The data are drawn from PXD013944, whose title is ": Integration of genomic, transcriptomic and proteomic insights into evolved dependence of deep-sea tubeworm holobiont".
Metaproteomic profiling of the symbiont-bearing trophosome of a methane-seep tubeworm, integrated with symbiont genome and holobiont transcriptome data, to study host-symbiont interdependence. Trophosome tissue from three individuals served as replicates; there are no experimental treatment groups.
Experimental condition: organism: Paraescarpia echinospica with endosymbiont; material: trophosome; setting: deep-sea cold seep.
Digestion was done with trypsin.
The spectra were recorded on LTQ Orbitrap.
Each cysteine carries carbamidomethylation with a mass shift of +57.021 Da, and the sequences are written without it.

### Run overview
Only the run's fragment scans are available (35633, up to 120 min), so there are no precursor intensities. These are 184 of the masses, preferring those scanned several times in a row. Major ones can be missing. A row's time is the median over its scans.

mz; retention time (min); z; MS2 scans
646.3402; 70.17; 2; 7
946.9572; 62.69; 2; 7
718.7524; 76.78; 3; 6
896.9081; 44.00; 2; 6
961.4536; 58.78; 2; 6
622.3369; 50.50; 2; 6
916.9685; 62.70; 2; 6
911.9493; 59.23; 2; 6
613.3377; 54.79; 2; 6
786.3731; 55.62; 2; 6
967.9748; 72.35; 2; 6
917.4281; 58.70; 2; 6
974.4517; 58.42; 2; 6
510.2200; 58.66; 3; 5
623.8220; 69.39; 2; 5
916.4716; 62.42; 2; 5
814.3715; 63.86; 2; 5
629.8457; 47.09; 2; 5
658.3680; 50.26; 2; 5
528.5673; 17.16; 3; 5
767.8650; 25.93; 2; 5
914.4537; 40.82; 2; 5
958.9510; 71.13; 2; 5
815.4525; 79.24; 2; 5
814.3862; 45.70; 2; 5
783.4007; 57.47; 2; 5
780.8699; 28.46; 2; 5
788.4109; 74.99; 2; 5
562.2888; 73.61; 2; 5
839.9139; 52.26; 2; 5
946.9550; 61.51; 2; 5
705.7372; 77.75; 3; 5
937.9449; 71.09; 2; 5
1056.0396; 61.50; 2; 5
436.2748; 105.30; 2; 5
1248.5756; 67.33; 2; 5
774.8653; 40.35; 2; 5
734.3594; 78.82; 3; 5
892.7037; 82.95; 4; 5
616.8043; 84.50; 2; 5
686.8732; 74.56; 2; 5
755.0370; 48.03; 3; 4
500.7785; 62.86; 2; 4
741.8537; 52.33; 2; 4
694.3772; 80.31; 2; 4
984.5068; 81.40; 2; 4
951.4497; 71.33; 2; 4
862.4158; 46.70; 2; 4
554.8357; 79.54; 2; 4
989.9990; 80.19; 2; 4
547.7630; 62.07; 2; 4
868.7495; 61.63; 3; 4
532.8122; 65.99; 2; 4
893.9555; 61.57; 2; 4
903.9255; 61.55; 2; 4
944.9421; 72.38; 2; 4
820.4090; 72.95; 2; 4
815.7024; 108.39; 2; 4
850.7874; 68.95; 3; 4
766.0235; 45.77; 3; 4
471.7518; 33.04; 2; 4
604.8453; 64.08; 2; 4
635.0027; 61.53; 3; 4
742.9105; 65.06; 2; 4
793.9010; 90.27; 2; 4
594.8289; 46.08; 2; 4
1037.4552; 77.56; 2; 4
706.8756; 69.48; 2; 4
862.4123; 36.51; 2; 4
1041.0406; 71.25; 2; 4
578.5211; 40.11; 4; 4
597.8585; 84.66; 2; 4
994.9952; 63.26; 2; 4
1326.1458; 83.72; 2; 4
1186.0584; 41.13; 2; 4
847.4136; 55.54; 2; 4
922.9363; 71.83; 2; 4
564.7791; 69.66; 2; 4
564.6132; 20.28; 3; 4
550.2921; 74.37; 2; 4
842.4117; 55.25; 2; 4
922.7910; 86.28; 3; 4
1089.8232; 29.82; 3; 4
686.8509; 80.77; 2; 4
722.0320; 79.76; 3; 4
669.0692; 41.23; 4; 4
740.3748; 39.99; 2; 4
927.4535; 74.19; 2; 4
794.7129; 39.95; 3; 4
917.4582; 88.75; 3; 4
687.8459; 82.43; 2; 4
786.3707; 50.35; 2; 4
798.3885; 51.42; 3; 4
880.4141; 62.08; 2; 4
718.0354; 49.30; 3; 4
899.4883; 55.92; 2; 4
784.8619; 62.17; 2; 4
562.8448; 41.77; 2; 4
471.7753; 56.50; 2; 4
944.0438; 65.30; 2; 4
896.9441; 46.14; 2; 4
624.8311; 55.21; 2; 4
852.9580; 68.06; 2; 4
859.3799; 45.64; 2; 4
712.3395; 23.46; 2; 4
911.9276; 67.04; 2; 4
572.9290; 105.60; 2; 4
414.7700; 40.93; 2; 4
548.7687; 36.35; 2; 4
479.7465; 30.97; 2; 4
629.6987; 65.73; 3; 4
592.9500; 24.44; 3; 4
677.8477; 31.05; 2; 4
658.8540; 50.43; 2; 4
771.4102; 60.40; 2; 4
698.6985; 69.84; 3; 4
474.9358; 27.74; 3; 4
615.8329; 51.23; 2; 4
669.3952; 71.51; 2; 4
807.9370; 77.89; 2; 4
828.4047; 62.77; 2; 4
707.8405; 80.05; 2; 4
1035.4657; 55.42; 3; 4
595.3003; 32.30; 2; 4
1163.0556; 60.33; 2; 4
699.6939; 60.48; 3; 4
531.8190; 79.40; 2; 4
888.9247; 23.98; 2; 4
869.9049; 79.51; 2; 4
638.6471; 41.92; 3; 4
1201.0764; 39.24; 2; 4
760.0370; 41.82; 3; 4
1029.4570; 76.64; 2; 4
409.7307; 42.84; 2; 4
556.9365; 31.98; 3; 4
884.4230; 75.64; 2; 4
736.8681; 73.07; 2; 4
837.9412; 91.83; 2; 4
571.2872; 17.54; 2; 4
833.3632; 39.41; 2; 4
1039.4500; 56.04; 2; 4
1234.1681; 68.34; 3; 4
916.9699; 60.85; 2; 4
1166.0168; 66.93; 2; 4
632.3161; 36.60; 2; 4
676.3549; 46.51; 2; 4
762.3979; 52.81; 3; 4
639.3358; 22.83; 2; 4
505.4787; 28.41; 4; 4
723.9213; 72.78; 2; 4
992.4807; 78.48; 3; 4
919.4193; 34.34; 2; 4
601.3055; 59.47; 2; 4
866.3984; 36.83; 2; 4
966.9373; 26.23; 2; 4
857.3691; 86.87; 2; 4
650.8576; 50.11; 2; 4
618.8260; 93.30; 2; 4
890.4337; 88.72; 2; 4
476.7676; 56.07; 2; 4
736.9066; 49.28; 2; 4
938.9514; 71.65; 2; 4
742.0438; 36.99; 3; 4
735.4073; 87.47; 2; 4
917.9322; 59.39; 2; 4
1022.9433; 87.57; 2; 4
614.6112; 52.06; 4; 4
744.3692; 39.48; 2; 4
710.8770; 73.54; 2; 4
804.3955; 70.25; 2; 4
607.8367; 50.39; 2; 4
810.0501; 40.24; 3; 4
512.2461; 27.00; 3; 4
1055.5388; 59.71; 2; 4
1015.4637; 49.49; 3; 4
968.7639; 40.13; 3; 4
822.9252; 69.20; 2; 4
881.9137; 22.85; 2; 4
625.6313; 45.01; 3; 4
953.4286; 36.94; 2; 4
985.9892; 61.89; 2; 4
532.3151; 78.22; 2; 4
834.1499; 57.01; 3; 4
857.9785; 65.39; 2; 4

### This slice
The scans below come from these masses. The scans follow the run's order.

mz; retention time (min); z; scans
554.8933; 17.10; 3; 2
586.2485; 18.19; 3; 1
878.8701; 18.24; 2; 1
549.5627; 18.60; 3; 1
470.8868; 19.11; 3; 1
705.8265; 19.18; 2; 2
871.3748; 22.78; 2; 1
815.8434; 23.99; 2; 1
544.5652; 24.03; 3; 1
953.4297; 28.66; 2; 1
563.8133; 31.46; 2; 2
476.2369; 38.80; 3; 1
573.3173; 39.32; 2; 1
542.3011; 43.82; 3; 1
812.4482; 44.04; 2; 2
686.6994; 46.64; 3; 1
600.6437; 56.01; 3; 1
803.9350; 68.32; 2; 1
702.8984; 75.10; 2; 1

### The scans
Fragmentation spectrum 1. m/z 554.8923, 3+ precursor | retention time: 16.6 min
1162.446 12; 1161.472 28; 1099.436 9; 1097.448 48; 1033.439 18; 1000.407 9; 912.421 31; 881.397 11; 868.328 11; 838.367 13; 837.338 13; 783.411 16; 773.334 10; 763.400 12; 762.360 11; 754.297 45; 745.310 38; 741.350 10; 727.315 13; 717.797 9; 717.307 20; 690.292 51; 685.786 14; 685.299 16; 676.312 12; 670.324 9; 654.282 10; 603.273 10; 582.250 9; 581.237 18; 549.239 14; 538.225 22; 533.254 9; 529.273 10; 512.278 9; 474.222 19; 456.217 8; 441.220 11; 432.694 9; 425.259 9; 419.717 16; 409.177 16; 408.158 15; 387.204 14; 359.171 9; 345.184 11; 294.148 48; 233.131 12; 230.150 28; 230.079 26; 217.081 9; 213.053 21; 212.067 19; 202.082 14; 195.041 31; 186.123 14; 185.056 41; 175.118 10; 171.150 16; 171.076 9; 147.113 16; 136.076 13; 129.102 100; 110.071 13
Ranking:
1. DNSGKPYM[Oxidation]SEEDM[Oxidation]K (99%)
Peak annotations: 129.10 is y1-18, 136.08 is immonium Y, 147.11 is y1, 202.08 is a2, 212.07 is b2-18, 213.05 is b2-17, 230.08 is b2, 230.15 is y2-64, 294.15 is y2, 387.20 is int. NSGK, 409.18 is y3, 474.22 is y4-64, 538.23 is y4, 581.24 is y9^2, 582.25 is b6-17, 717.31 is y12^2, 745.31 is b7-17, 754.30 is y6, 762.36 is b7, 837.34 is y7-64, 1000.41 is y8-64, 1097.45 is y9-64, 1161.47 is y9

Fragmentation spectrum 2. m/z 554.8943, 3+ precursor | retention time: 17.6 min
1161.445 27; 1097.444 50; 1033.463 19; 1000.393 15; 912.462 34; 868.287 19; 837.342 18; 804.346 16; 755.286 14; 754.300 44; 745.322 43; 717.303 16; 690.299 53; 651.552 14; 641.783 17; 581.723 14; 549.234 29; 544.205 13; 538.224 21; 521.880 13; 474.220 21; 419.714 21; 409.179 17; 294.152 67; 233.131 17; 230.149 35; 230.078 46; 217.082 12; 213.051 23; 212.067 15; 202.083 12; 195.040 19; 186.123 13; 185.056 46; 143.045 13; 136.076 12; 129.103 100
The same precursor as scan 1. Shared peaks include scan 1's b2, y2, y3, y4, y6 and y12^2.
Ranking:
1. DNSGKPYM[Oxidation]SEEDM[Oxidation]K (90%)
Peak annotations: 129.10 is y1-18, 136.08 is immonium Y, 202.08 is a2, 212.07 is b2-18, 213.05 is b2-17, 230.08 is b2, 294.15 is y2, 409.18 is y3, 538.22 is y4, 690.30 is y6-64, 717.30 is y12^2, 745.32 is b7-17, 754.30 is y6, 837.34 is y7-64, 1161.45 is y9

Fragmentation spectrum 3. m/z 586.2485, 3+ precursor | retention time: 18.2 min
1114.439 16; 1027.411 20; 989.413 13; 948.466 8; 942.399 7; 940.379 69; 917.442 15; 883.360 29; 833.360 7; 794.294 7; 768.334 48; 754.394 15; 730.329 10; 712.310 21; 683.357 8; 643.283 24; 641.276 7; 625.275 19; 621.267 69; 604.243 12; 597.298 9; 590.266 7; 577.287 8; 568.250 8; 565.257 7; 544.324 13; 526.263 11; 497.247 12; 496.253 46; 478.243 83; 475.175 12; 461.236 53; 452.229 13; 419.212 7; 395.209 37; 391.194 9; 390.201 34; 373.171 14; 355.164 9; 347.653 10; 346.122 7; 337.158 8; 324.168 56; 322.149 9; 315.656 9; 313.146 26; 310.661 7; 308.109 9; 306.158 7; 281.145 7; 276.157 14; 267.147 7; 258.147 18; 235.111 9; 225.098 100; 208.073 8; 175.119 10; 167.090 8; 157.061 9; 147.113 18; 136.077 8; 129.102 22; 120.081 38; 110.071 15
Ranking:
1. SHVATM[Oxidation]SSGDFCANEK (99%)
Peak annotations: 110.07 is immonium H, 120.08 is immonium F, 129.10 is y1-18, 147.11 is y1, 225.10 is b2, 258.15 is y2-18, 276.16 is y2, 306.16 is b3-18, 308.11 is int. FC, 313.15 is b6-18^2, 322.15 is b6^2, 324.17 is b3, 373.17 is y3-17, 390.20 is y3, 395.21 is b4, 461.24 is y4, 478.24 is b5-18, 496.25 is b5, 604.24 is y5-17, 621.27 is y5, 625.28 is b6-18, 643.28 is b6, 712.31 is b7-18, 730.33 is b7, 768.33 is y6, 883.36 is y7, 940.38 is y8, 989.41 is b10, 1027.41 is y9, 1114.44 is y10

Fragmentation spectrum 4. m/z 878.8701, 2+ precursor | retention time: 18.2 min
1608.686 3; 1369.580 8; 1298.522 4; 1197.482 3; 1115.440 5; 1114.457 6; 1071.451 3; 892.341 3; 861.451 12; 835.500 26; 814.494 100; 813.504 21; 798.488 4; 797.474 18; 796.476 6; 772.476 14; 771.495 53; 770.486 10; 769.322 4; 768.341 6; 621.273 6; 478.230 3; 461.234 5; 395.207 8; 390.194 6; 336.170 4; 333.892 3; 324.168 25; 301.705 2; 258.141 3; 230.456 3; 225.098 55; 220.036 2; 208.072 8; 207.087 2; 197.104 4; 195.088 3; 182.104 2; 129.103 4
Same neutral mass as scan 3, at another charge and at about the same time. Recurring here: scan 3's b2, b3, b4, y3, y4, y5, y6 and y10.
Ranking:
1. SHVATM[Oxidation]SSGDFCANEK (99%)
Peak annotations: 129.10 is y1-18, 197.10 is a2, 207.09 is b2-18, 225.10 is b2, 258.14 is y2-18, 324.17 is b3, 390.19 is y3, 395.21 is b4, 461.23 is y4, 621.27 is y5, 768.34 is y6, 1114.46 is y10, 1369.58 is y13-64

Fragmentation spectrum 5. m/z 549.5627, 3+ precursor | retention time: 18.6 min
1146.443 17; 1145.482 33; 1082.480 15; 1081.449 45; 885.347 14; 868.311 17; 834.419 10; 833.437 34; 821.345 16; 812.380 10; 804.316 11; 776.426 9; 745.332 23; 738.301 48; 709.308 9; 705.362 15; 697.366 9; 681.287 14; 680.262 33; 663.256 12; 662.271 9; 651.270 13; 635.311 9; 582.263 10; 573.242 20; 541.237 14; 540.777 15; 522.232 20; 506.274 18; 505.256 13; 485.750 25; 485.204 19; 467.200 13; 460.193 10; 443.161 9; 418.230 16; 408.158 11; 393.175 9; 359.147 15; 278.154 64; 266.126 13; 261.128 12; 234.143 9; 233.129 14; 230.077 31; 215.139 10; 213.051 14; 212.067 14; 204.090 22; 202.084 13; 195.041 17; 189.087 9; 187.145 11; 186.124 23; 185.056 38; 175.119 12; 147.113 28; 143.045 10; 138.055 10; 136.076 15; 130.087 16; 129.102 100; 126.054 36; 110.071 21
Compared with scan 1, this peptide measures about 15.99 Da lighter. Shared peaks include scan 1's b2 and y1. Shifted by that mass, divided by the ion's charge: that scan's y2 to 278.15, y4 to 522.23, y6 to 738.30, y12^2 to 709.31.
Ranking:
1. DNSGKPYM[Oxidation]SEEDMK (99%)
Peak annotations: 129.10 is y1-18, 130.09 is y1-17, 136.08 is immonium Y, 147.11 is y1, 202.08 is a2, 212.07 is b2-18, 213.05 is b2-17, 230.08 is b2, 261.13 is y2-17, 278.15 is y2, 393.18 is y3, 408.16 is int. PYM[Oxidation], 485.20 is b5-17, 522.23 is y4, 582.26 is b6-17, 651.27 is y5, 709.31 is y12^2, 738.30 is y6, 868.31 is y7-17, 885.35 is y7, 1081.45 is y9-64

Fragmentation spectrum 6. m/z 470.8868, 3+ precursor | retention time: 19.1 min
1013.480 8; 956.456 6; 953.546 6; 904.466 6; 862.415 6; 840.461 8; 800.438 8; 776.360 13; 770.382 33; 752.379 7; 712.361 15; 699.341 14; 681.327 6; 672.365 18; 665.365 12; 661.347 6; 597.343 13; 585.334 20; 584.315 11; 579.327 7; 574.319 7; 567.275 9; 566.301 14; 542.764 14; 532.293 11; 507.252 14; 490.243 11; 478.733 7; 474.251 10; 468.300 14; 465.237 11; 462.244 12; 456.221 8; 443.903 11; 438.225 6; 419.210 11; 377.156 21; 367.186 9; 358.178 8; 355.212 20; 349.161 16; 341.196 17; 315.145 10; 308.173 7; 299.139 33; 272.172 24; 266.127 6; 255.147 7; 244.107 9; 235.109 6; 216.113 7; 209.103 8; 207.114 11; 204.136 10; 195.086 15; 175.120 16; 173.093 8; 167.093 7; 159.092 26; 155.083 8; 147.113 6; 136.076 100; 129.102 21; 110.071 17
Ranking:
1. YYAGWADKDHGK (99%)
Peak annotations: 110.07 is immonium H, 129.10 is y1-18, 136.08 is immonium Y, 147.11 is y1, 159.09 is immonium W, 204.14 is y2, 207.11 is int. YA-28, 216.11 is int. GW-28, 235.11 is int. YA, 244.11 is int. GW, 299.14 is a2, 315.15 is int. AGW, 341.20 is y3, 456.22 is y4, 478.73 is y8^2, 507.25 is y9^2, 542.76 is y10^2, 566.30 is y5-18, 584.32 is y5, 681.33 is y6-18, 699.34 is y6, 752.38 is y7-18, 770.38 is y7, 956.46 is y8, 1013.48 is y9

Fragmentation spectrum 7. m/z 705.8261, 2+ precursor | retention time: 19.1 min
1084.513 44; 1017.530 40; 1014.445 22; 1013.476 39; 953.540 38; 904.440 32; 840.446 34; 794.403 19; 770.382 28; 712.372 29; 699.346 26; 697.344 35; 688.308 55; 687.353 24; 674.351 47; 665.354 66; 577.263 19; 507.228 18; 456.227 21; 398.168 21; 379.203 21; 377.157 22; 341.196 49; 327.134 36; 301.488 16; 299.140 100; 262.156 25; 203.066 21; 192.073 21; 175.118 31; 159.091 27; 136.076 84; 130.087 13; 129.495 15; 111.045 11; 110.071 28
The same neutral mass as scan 6, in a different charge state and at about the same time. The peaks in common include scan 6's y3, y4, y6, y7 and y9.
Ranking:
1. YYAGWADKDHGK (99%)
Peak annotations: 110.07 is immonium H, 130.09 is y1-17, 136.08 is immonium Y, 159.09 is immonium W, 299.14 is a2, 327.13 is b2, 341.20 is y3, 398.17 is b3, 456.23 is y4, 699.35 is y6, 770.38 is y7, 1013.48 is y9, 1084.51 is y10

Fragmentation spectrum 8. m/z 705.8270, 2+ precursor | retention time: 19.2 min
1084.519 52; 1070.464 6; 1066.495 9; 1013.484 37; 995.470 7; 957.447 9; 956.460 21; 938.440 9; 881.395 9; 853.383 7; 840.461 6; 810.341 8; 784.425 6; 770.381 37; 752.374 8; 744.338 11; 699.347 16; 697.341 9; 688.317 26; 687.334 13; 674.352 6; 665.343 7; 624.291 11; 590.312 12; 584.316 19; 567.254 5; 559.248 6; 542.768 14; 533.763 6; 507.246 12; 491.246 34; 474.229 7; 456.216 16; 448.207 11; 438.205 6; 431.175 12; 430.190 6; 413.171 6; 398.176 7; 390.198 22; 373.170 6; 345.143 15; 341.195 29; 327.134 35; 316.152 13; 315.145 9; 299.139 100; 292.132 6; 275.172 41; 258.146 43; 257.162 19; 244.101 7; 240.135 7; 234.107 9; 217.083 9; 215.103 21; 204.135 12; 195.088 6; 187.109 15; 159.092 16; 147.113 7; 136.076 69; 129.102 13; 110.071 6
Same neutral mass as scan 6, at another charge and at about the same time. The peaks in common include that scan's y4, y5, y6, y7, y8, y9, y9^2 and y10^2.
Ranking:
1. YYAGWADKDHGK (99%)
Peak annotations: 110.07 is immonium H, 129.10 is y1-18, 136.08 is immonium Y, 147.11 is y1, 159.09 is immonium W, 187.11 is y2-17, 195.09 is int. HG, 204.14 is y2, 292.13 is int. YAG, 299.14 is a2, 315.15 is int. AGW, 327.13 is b2, 341.20 is y3, 398.18 is b3, 438.21 is y4-18, 456.22 is y4, 507.25 is y9^2, 533.76 is y10-18^2, 542.77 is y10^2, 584.32 is y5, 624.29 is y11^2, 699.35 is y6, 752.37 is y7-18, 770.38 is y7, 938.44 is y8-18, 956.46 is y8, 995.47 is y9-18, 1013.48 is y9, 1066.50 is y10-18, 1070.46 is b9, 1084.52 is y10

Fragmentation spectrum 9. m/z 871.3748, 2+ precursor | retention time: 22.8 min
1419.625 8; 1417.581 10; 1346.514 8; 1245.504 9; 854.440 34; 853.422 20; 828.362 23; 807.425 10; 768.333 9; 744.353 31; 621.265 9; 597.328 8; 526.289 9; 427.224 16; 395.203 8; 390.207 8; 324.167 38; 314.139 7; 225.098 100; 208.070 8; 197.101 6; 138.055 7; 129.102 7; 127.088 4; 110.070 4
Ranking:
1. SHVATMSSGDFCANEK at M+1 (90%)
Peak annotations: 110.07 is immonium H, 129.10 is y1-18, 197.10 is a2, 225.10 is b2, 324.17 is b3, 395.20 is b4, 621.27 is y5, 768.33 is y6, 1417.58 is y13

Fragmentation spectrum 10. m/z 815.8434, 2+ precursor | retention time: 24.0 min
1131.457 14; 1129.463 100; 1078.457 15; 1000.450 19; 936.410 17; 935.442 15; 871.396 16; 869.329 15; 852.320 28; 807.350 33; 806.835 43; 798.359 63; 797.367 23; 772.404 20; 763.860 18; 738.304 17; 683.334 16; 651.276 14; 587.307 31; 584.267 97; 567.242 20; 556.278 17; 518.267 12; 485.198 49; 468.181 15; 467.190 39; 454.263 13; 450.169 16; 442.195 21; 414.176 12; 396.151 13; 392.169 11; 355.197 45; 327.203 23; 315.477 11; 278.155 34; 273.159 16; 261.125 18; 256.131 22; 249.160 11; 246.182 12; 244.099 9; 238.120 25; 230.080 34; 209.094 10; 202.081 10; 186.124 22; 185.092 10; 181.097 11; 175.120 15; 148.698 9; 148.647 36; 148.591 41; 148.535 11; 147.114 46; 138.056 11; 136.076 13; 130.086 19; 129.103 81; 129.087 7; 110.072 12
Against scan 5, the neutral mass is about 15.99 Da lighter. Shared peaks include that scan's b2, y1, y2, y5 and y6.
Ranking:
1. DNSGKPYMSEEDMK (99%)
Peak annotations: 129.10 is y1-18, 130.09 is y1-17, 136.08 is immonium Y, 147.11 is y1, 202.08 is a2, 230.08 is b2, 273.16 is int. SGK, 278.16 is y2, 392.17 is int. PYM, 485.20 is b5-17, 651.28 is y5, 738.30 is y6, 806.84 is parent-18^2, 852.32 is y7-17, 1129.46 is y9

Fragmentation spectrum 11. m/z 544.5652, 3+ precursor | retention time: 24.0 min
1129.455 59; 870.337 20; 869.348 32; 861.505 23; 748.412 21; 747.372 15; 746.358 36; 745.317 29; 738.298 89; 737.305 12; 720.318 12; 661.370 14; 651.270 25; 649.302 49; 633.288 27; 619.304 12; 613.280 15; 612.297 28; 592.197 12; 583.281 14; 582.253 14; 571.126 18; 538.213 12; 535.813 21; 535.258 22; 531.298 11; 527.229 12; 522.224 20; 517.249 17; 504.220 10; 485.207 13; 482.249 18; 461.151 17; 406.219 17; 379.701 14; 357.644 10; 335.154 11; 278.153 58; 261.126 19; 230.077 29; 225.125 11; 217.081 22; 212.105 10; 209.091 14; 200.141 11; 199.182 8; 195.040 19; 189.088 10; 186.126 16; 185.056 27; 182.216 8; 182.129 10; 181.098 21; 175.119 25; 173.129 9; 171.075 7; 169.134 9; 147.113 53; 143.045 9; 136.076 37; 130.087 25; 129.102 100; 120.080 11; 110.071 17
Ranking:
1. DNSGKPYMSEEDMK at M+1 (99%)
Peak annotations: 129.10 is y1-18, 130.09 is y1-17, 136.08 is immonium Y, 147.11 is y1, 230.08 is b2, 261.13 is y2-17, 278.15 is y2, 461.15 is int. SEED, 522.22 is y4, 582.25 is b6-17, 651.27 is y5, 738.30 is y6, 745.32 is b7-17, 869.35 is y7, 1129.46 is y9

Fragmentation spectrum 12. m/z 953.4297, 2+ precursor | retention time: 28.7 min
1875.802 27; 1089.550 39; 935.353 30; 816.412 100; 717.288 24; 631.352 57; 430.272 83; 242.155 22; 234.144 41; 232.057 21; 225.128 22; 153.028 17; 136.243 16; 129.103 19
Ranking:
1. IQDN[Deamidated]GCGACIGQGGSPVSK (90%)
Peak annotations: 129.10 is y1-18, 225.13 is b2-17, 234.14 is y2, 242.16 is b2, 430.27 is y4, 631.35 is y7, 816.41 is y9, 1089.55 is y11

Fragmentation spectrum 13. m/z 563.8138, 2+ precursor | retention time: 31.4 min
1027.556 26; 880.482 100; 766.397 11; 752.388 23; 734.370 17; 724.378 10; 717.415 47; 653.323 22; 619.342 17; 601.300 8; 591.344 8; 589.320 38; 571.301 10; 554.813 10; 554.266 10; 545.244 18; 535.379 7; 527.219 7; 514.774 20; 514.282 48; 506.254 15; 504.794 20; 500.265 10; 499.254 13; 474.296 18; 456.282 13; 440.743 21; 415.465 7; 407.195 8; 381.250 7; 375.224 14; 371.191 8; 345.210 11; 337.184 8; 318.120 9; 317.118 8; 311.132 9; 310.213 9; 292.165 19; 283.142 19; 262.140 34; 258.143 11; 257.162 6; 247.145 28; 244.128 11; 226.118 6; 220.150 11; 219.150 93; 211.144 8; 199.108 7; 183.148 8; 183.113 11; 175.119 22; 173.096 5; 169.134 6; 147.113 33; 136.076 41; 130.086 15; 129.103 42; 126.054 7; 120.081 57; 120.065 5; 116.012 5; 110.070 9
Ranking:
1. VFYKDVIDK (99%)
Peak annotations: 120.08 is immonium F, 129.10 is y1-18, 130.09 is y1-17, 136.08 is immonium Y, 147.11 is y1, 219.15 is a2, 244.13 is y2-18, 247.15 is b2, 262.14 is y2, 292.17 is int. YK, 375.22 is y3, 407.20 is int. YKD, 440.74 is y7^2, 456.28 is y4-18, 474.30 is y4, 514.28 is y8^2, 554.81 is parent-18^2, 571.30 is y5-18, 589.32 is y5, 653.32 is b5, 717.42 is y6, 752.39 is b6, 880.48 is y7, 1027.56 is y8

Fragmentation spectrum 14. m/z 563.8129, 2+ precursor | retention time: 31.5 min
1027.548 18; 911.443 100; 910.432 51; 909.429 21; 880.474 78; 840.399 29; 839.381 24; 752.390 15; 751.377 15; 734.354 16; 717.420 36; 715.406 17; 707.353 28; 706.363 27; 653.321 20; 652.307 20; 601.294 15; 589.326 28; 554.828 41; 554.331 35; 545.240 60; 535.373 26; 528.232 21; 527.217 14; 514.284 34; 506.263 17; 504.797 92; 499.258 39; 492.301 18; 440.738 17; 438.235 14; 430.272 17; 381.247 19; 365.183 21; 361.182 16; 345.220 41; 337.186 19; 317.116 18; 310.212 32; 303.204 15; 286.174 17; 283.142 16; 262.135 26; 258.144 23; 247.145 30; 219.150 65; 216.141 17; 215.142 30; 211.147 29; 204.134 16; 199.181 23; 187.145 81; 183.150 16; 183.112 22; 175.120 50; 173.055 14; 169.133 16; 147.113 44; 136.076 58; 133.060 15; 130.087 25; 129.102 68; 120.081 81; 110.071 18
The same precursor as scan 13 and at about the same time. Recurring here: scan 13's y1, y2, y5, y6, y7, y7^2, y8 and y8^2.
Ranking:
1. VFYKDVIDK (99%)
Peak annotations: 120.08 is immonium F, 129.10 is y1-18, 130.09 is y1-17, 136.08 is immonium Y, 147.11 is y1, 219.15 is a2, 247.15 is b2, 262.14 is y2, 440.74 is y7^2, 506.26 is int. YKDV, 514.28 is y8^2, 589.33 is y5, 653.32 is b5, 717.42 is y6, 752.39 is b6, 880.47 is y7, 1027.55 is y8

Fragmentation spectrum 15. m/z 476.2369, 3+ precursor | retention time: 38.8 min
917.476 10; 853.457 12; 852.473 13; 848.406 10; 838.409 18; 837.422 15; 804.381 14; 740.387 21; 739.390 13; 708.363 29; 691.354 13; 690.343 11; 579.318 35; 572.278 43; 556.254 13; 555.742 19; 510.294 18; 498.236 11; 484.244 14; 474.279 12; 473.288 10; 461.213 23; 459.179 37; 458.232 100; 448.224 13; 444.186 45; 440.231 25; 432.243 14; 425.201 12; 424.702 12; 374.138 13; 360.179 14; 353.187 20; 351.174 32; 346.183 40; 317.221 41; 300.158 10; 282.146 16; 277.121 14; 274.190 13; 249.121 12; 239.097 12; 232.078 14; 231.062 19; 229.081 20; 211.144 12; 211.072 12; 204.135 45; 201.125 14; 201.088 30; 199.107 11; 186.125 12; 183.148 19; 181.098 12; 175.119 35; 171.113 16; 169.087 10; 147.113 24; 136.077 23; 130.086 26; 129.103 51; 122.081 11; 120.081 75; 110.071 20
Ranking:
1. DRGDKFEFDLGK (99%)
Peak annotations: 120.08 is immonium F, 129.10 is y1-18, 130.09 is y1-17, 147.11 is y1, 186.13 is y2-18, 204.14 is y2, 317.22 is y3, 351.17 is b6-18^2, 360.18 is b6^2, 424.70 is b7^2, 425.20 is b7^2 M+1, 432.24 is y4, 444.19 is b4, 448.22 is int. GDKF, 498.24 is b8^2, 555.74 is b9^2, 572.28 is b5, 579.32 is y5, 690.34 is y6-18, 708.36 is y6, 837.42 is y7-18, 838.41 is y7-17, 848.41 is b7

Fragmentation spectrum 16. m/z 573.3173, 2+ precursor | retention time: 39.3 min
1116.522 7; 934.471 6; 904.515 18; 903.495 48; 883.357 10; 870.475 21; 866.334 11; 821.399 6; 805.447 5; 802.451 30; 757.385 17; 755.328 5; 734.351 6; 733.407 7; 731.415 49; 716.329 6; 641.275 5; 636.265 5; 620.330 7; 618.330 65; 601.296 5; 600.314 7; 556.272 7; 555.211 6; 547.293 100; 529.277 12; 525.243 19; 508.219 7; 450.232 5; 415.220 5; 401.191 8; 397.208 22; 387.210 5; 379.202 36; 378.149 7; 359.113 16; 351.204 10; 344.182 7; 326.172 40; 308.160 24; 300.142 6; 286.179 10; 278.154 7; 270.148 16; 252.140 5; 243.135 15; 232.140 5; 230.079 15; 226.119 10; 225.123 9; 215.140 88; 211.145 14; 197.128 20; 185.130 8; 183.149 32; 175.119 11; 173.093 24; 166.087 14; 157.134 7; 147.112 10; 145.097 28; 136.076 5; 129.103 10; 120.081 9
Ranking:
1. EITALAPATMK (99%)
Peak annotations: 129.10 is y1-18, 145.10 is int. TA-28, 147.11 is y1, 157.13 is int. AL-28, 173.09 is int. TA, 185.13 is int. AL, 215.14 is a2, 225.12 is b2-18, 243.14 is b2, 270.15 is int. PAT, 278.15 is y2, 286.18 is int. ITA, 326.17 is b3-18, 344.18 is b3, 379.20 is y3, 397.21 is b4-18, 415.22 is b4, 529.28 is y5-18, 547.29 is y5, 600.31 is y6-18, 618.33 is y6, 731.42 is y7, 802.45 is y8, 903.50 is y9

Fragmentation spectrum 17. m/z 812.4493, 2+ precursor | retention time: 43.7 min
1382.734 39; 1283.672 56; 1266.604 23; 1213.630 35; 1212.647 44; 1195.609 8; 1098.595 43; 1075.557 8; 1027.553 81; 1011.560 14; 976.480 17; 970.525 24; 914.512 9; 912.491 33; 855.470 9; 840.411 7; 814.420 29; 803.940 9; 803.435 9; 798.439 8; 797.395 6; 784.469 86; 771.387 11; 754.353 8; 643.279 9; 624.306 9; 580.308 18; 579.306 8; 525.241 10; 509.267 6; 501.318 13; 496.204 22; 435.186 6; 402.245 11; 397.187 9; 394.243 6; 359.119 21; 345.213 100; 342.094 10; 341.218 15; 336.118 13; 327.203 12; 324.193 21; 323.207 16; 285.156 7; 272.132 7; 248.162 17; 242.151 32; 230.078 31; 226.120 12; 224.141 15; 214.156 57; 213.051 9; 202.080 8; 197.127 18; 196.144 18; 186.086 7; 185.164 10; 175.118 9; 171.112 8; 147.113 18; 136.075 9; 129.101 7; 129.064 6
Ranking:
1. QIVANAGGEPSVVLNR (99%)
Peak annotations: 129.06 is int. AG, 171.11 is int. VA, 175.12 is y1, 186.09 is int. AN, 214.16 is a2, 224.14 is b2-18, 242.15 is b2, 272.13 is y2-17, 285.16 is int. VAN, 323.21 is b3-18, 324.19 is b3-17, 327.20 is int. VLN, 341.22 is b3, 394.24 is b4-18, 402.25 is y3, 501.32 is y4, 509.27 is b5-17, 580.31 is b6-17, 784.47 is y7, 803.44 is parent-18^2, 803.94 is parent-17^2, 840.41 is b9, 970.53 is y9, 1027.55 is y10, 1098.60 is y11, 1195.61 is y12-17, 1212.65 is y12, 1283.67 is y13, 1382.73 is y14

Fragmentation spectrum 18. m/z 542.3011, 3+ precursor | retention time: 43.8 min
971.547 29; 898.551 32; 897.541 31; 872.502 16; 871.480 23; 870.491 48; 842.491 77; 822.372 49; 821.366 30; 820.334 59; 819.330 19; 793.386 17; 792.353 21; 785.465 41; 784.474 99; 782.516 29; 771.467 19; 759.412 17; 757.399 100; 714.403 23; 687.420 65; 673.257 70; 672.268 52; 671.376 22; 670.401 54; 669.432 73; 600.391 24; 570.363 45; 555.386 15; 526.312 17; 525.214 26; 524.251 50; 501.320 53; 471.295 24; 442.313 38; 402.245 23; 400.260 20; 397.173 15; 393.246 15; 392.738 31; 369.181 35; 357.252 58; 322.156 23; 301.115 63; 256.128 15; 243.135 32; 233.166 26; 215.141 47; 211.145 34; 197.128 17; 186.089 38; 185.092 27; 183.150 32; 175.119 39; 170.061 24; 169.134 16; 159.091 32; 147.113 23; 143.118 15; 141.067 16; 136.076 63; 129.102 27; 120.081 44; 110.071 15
Ranking:
1. QIVANAGGEPSVVLNR at M+1 (90%)
Peak annotations: 175.12 is y1, 392.74 is y7^2, 402.25 is y3, 501.32 is y4, 526.31 is b5, 600.39 is y5, 670.40 is y6-17, 687.42 is y6, 784.47 is y7

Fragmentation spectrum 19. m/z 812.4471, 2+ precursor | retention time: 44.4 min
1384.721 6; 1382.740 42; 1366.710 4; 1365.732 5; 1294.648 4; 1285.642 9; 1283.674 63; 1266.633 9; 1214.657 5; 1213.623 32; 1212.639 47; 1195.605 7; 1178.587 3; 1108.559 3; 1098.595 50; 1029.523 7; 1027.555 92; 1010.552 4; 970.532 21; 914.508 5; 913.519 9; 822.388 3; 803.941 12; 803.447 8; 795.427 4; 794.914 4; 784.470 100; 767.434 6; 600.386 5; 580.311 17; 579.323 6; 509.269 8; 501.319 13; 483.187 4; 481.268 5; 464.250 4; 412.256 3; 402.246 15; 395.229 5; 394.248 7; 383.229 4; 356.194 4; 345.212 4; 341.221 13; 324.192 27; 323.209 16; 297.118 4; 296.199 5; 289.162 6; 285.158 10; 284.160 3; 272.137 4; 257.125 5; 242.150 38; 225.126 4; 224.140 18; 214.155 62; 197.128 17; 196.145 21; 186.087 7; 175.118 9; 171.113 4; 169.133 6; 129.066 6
The same precursor as scan 17. The peaks in common include scan 17's y4, y7, y9, y10, y11, y12, y13 and y14.
Ranking:
1. QIVANAGGEPSVVLNR (99%)
Peak annotations: 129.07 is int. AG, 171.11 is int. VA, 175.12 is y1, 186.09 is int. AN, 214.16 is a2, 224.14 is b2-18, 225.13 is b2-17, 242.15 is b2, 257.13 is int. ANA, 272.14 is y2-17, 284.16 is int. PSV, 285.16 is int. VAN, 289.16 is y2, 323.21 is b3-18, 324.19 is b3-17, 341.22 is b3, 356.19 is int. VANA, 383.23 is int. PSVV, 394.25 is b4-18, 395.23 is b4-17, 402.25 is y3, 412.26 is b4, 501.32 is y4, 509.27 is b5-17, 579.32 is b6-18, 580.31 is b6-17, 600.39 is y5, 767.43 is y7-17, 784.47 is y7, 803.45 is parent-18^2, 803.94 is parent-17^2, 913.52 is y8, 970.53 is y9, 1027.56 is y10, 1098.60 is y11, 1195.61 is y12-17, 1212.64 is y12, 1266.63 is y13-17, 1283.67 is y13, 1382.74 is y14

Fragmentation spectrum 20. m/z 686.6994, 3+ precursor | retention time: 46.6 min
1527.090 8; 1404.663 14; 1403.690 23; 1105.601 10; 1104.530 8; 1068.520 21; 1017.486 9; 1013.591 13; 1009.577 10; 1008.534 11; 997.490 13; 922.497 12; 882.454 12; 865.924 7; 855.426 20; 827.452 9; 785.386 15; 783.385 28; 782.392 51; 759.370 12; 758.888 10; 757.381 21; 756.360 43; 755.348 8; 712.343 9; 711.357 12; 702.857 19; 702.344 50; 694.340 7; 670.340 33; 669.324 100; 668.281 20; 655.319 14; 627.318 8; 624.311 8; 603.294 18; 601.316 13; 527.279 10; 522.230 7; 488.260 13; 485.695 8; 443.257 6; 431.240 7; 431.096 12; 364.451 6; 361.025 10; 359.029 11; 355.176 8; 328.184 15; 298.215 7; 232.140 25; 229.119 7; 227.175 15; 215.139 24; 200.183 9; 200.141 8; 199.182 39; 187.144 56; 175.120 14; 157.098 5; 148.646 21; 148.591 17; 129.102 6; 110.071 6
Ranking:
1. TLLDVIPTHADQVQGTHGR (99%)
Peak annotations: 110.07 is immonium H, 175.12 is y1, 187.14 is a2, 215.14 is b2, 232.14 is y2, 443.26 is b4, 522.23 is int. PTHAD, 527.28 is y5, 603.29 is y11^2, 655.32 is y6, 702.34 is y13^2, 758.89 is y14^2, 865.92 is y16^2, 882.45 is y8, 997.49 is y9, 1068.52 is y10, 1403.69 is y13

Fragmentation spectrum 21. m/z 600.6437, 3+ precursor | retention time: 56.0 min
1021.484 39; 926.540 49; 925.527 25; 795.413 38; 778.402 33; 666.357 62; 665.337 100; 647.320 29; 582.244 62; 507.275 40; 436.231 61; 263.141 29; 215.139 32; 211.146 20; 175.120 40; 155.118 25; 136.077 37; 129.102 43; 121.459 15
Ranking:
1. ELTNHSLPEIGTAFGGR at M+1 (90%)
Peak annotations: 175.12 is y1, 211.15 is int. LP, 215.14 is a2, 436.23 is y4, 507.28 is y5, 647.32 is y7-18, 665.34 is y7, 795.41 is b7, 1021.48 is b9

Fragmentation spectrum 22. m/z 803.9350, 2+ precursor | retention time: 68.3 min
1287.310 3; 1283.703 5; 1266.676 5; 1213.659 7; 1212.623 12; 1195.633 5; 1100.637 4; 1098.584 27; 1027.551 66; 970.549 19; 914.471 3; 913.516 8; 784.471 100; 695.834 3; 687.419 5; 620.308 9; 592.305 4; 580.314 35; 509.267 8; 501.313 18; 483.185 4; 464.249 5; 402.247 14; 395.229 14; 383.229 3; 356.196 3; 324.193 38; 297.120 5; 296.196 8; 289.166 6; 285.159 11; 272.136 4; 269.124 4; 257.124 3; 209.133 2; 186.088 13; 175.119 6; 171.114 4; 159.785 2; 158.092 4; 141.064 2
Relative to scan 19, this peptide measures about 17.02 Da lighter. Recurring here: scan 19's y3, y4, y7, y8, y9, y10, y11 and y12. Moved by the same mass: that scan's b3 to 324.19, b4 to 395.23.
Ranking:
1. [Gln->pyro-Glu]-QIVANAGGEPSVVLNR (99%)
Peak annotations: 158.09 is y1-17, 171.11 is int. VA, 175.12 is y1, 186.09 is int. AN, 257.12 is int. ANA, 272.14 is y2-17, 289.17 is y2, 296.20 is a3, 324.19 is b3, 356.20 is int. VANA, 383.23 is int. PSVV, 395.23 is b4, 402.25 is y3, 501.31 is y4, 509.27 is b5, 580.31 is b6, 620.31 is b7-17, 687.42 is y6, 784.47 is y7, 913.52 is y8, 970.55 is y9, 1027.55 is y10, 1098.58 is y11, 1212.62 is y12

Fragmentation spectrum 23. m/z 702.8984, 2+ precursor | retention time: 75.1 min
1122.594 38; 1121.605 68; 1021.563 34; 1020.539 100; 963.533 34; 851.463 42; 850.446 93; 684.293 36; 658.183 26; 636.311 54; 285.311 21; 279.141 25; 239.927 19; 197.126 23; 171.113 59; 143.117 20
Ranking:
1. VALTGLTIAENFR (99%)
Peak annotations: 143.12 is a2, 171.11 is b2, 636.31 is y5, 850.45 is y7, 963.53 is y8, 1020.54 is y9, 1121.61 is y10

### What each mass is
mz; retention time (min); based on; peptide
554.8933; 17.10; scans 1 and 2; DNSGKPYM[Oxidation]SEEDM[Oxidation]K
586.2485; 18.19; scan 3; SHVATM[Oxidation]SSGDFCANEK
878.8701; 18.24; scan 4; SHVATM[Oxidation]SSGDFCANEK
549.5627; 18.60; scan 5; DNSGKPYM[Oxidation]SEEDMK
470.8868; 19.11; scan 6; YYAGWADKDHGK
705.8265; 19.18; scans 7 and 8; YYAGWADKDHGK
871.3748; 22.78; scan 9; SHVATMSSGDFCANEK at M+1
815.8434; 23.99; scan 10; DNSGKPYMSEEDMK
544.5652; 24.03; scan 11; DNSGKPYMSEEDMK at M+1
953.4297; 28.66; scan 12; IQDN[Deamidated]GCGACIGQGGSPVSK
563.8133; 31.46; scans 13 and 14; VFYKDVIDK
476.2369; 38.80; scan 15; DRGDKFEFDLGK
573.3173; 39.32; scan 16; EITALAPATMK
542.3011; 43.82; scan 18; QIVANAGGEPSVVLNR at M+1
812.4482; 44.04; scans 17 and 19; QIVANAGGEPSVVLNR
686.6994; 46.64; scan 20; TLLDVIPTHADQVQGTHGR
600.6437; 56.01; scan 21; ELTNHSLPEIGTAFGGR at M+1
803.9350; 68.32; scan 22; [Gln->pyro-Glu]-QIVANAGGEPSVVLNR
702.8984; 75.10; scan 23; VALTGLTIAENFR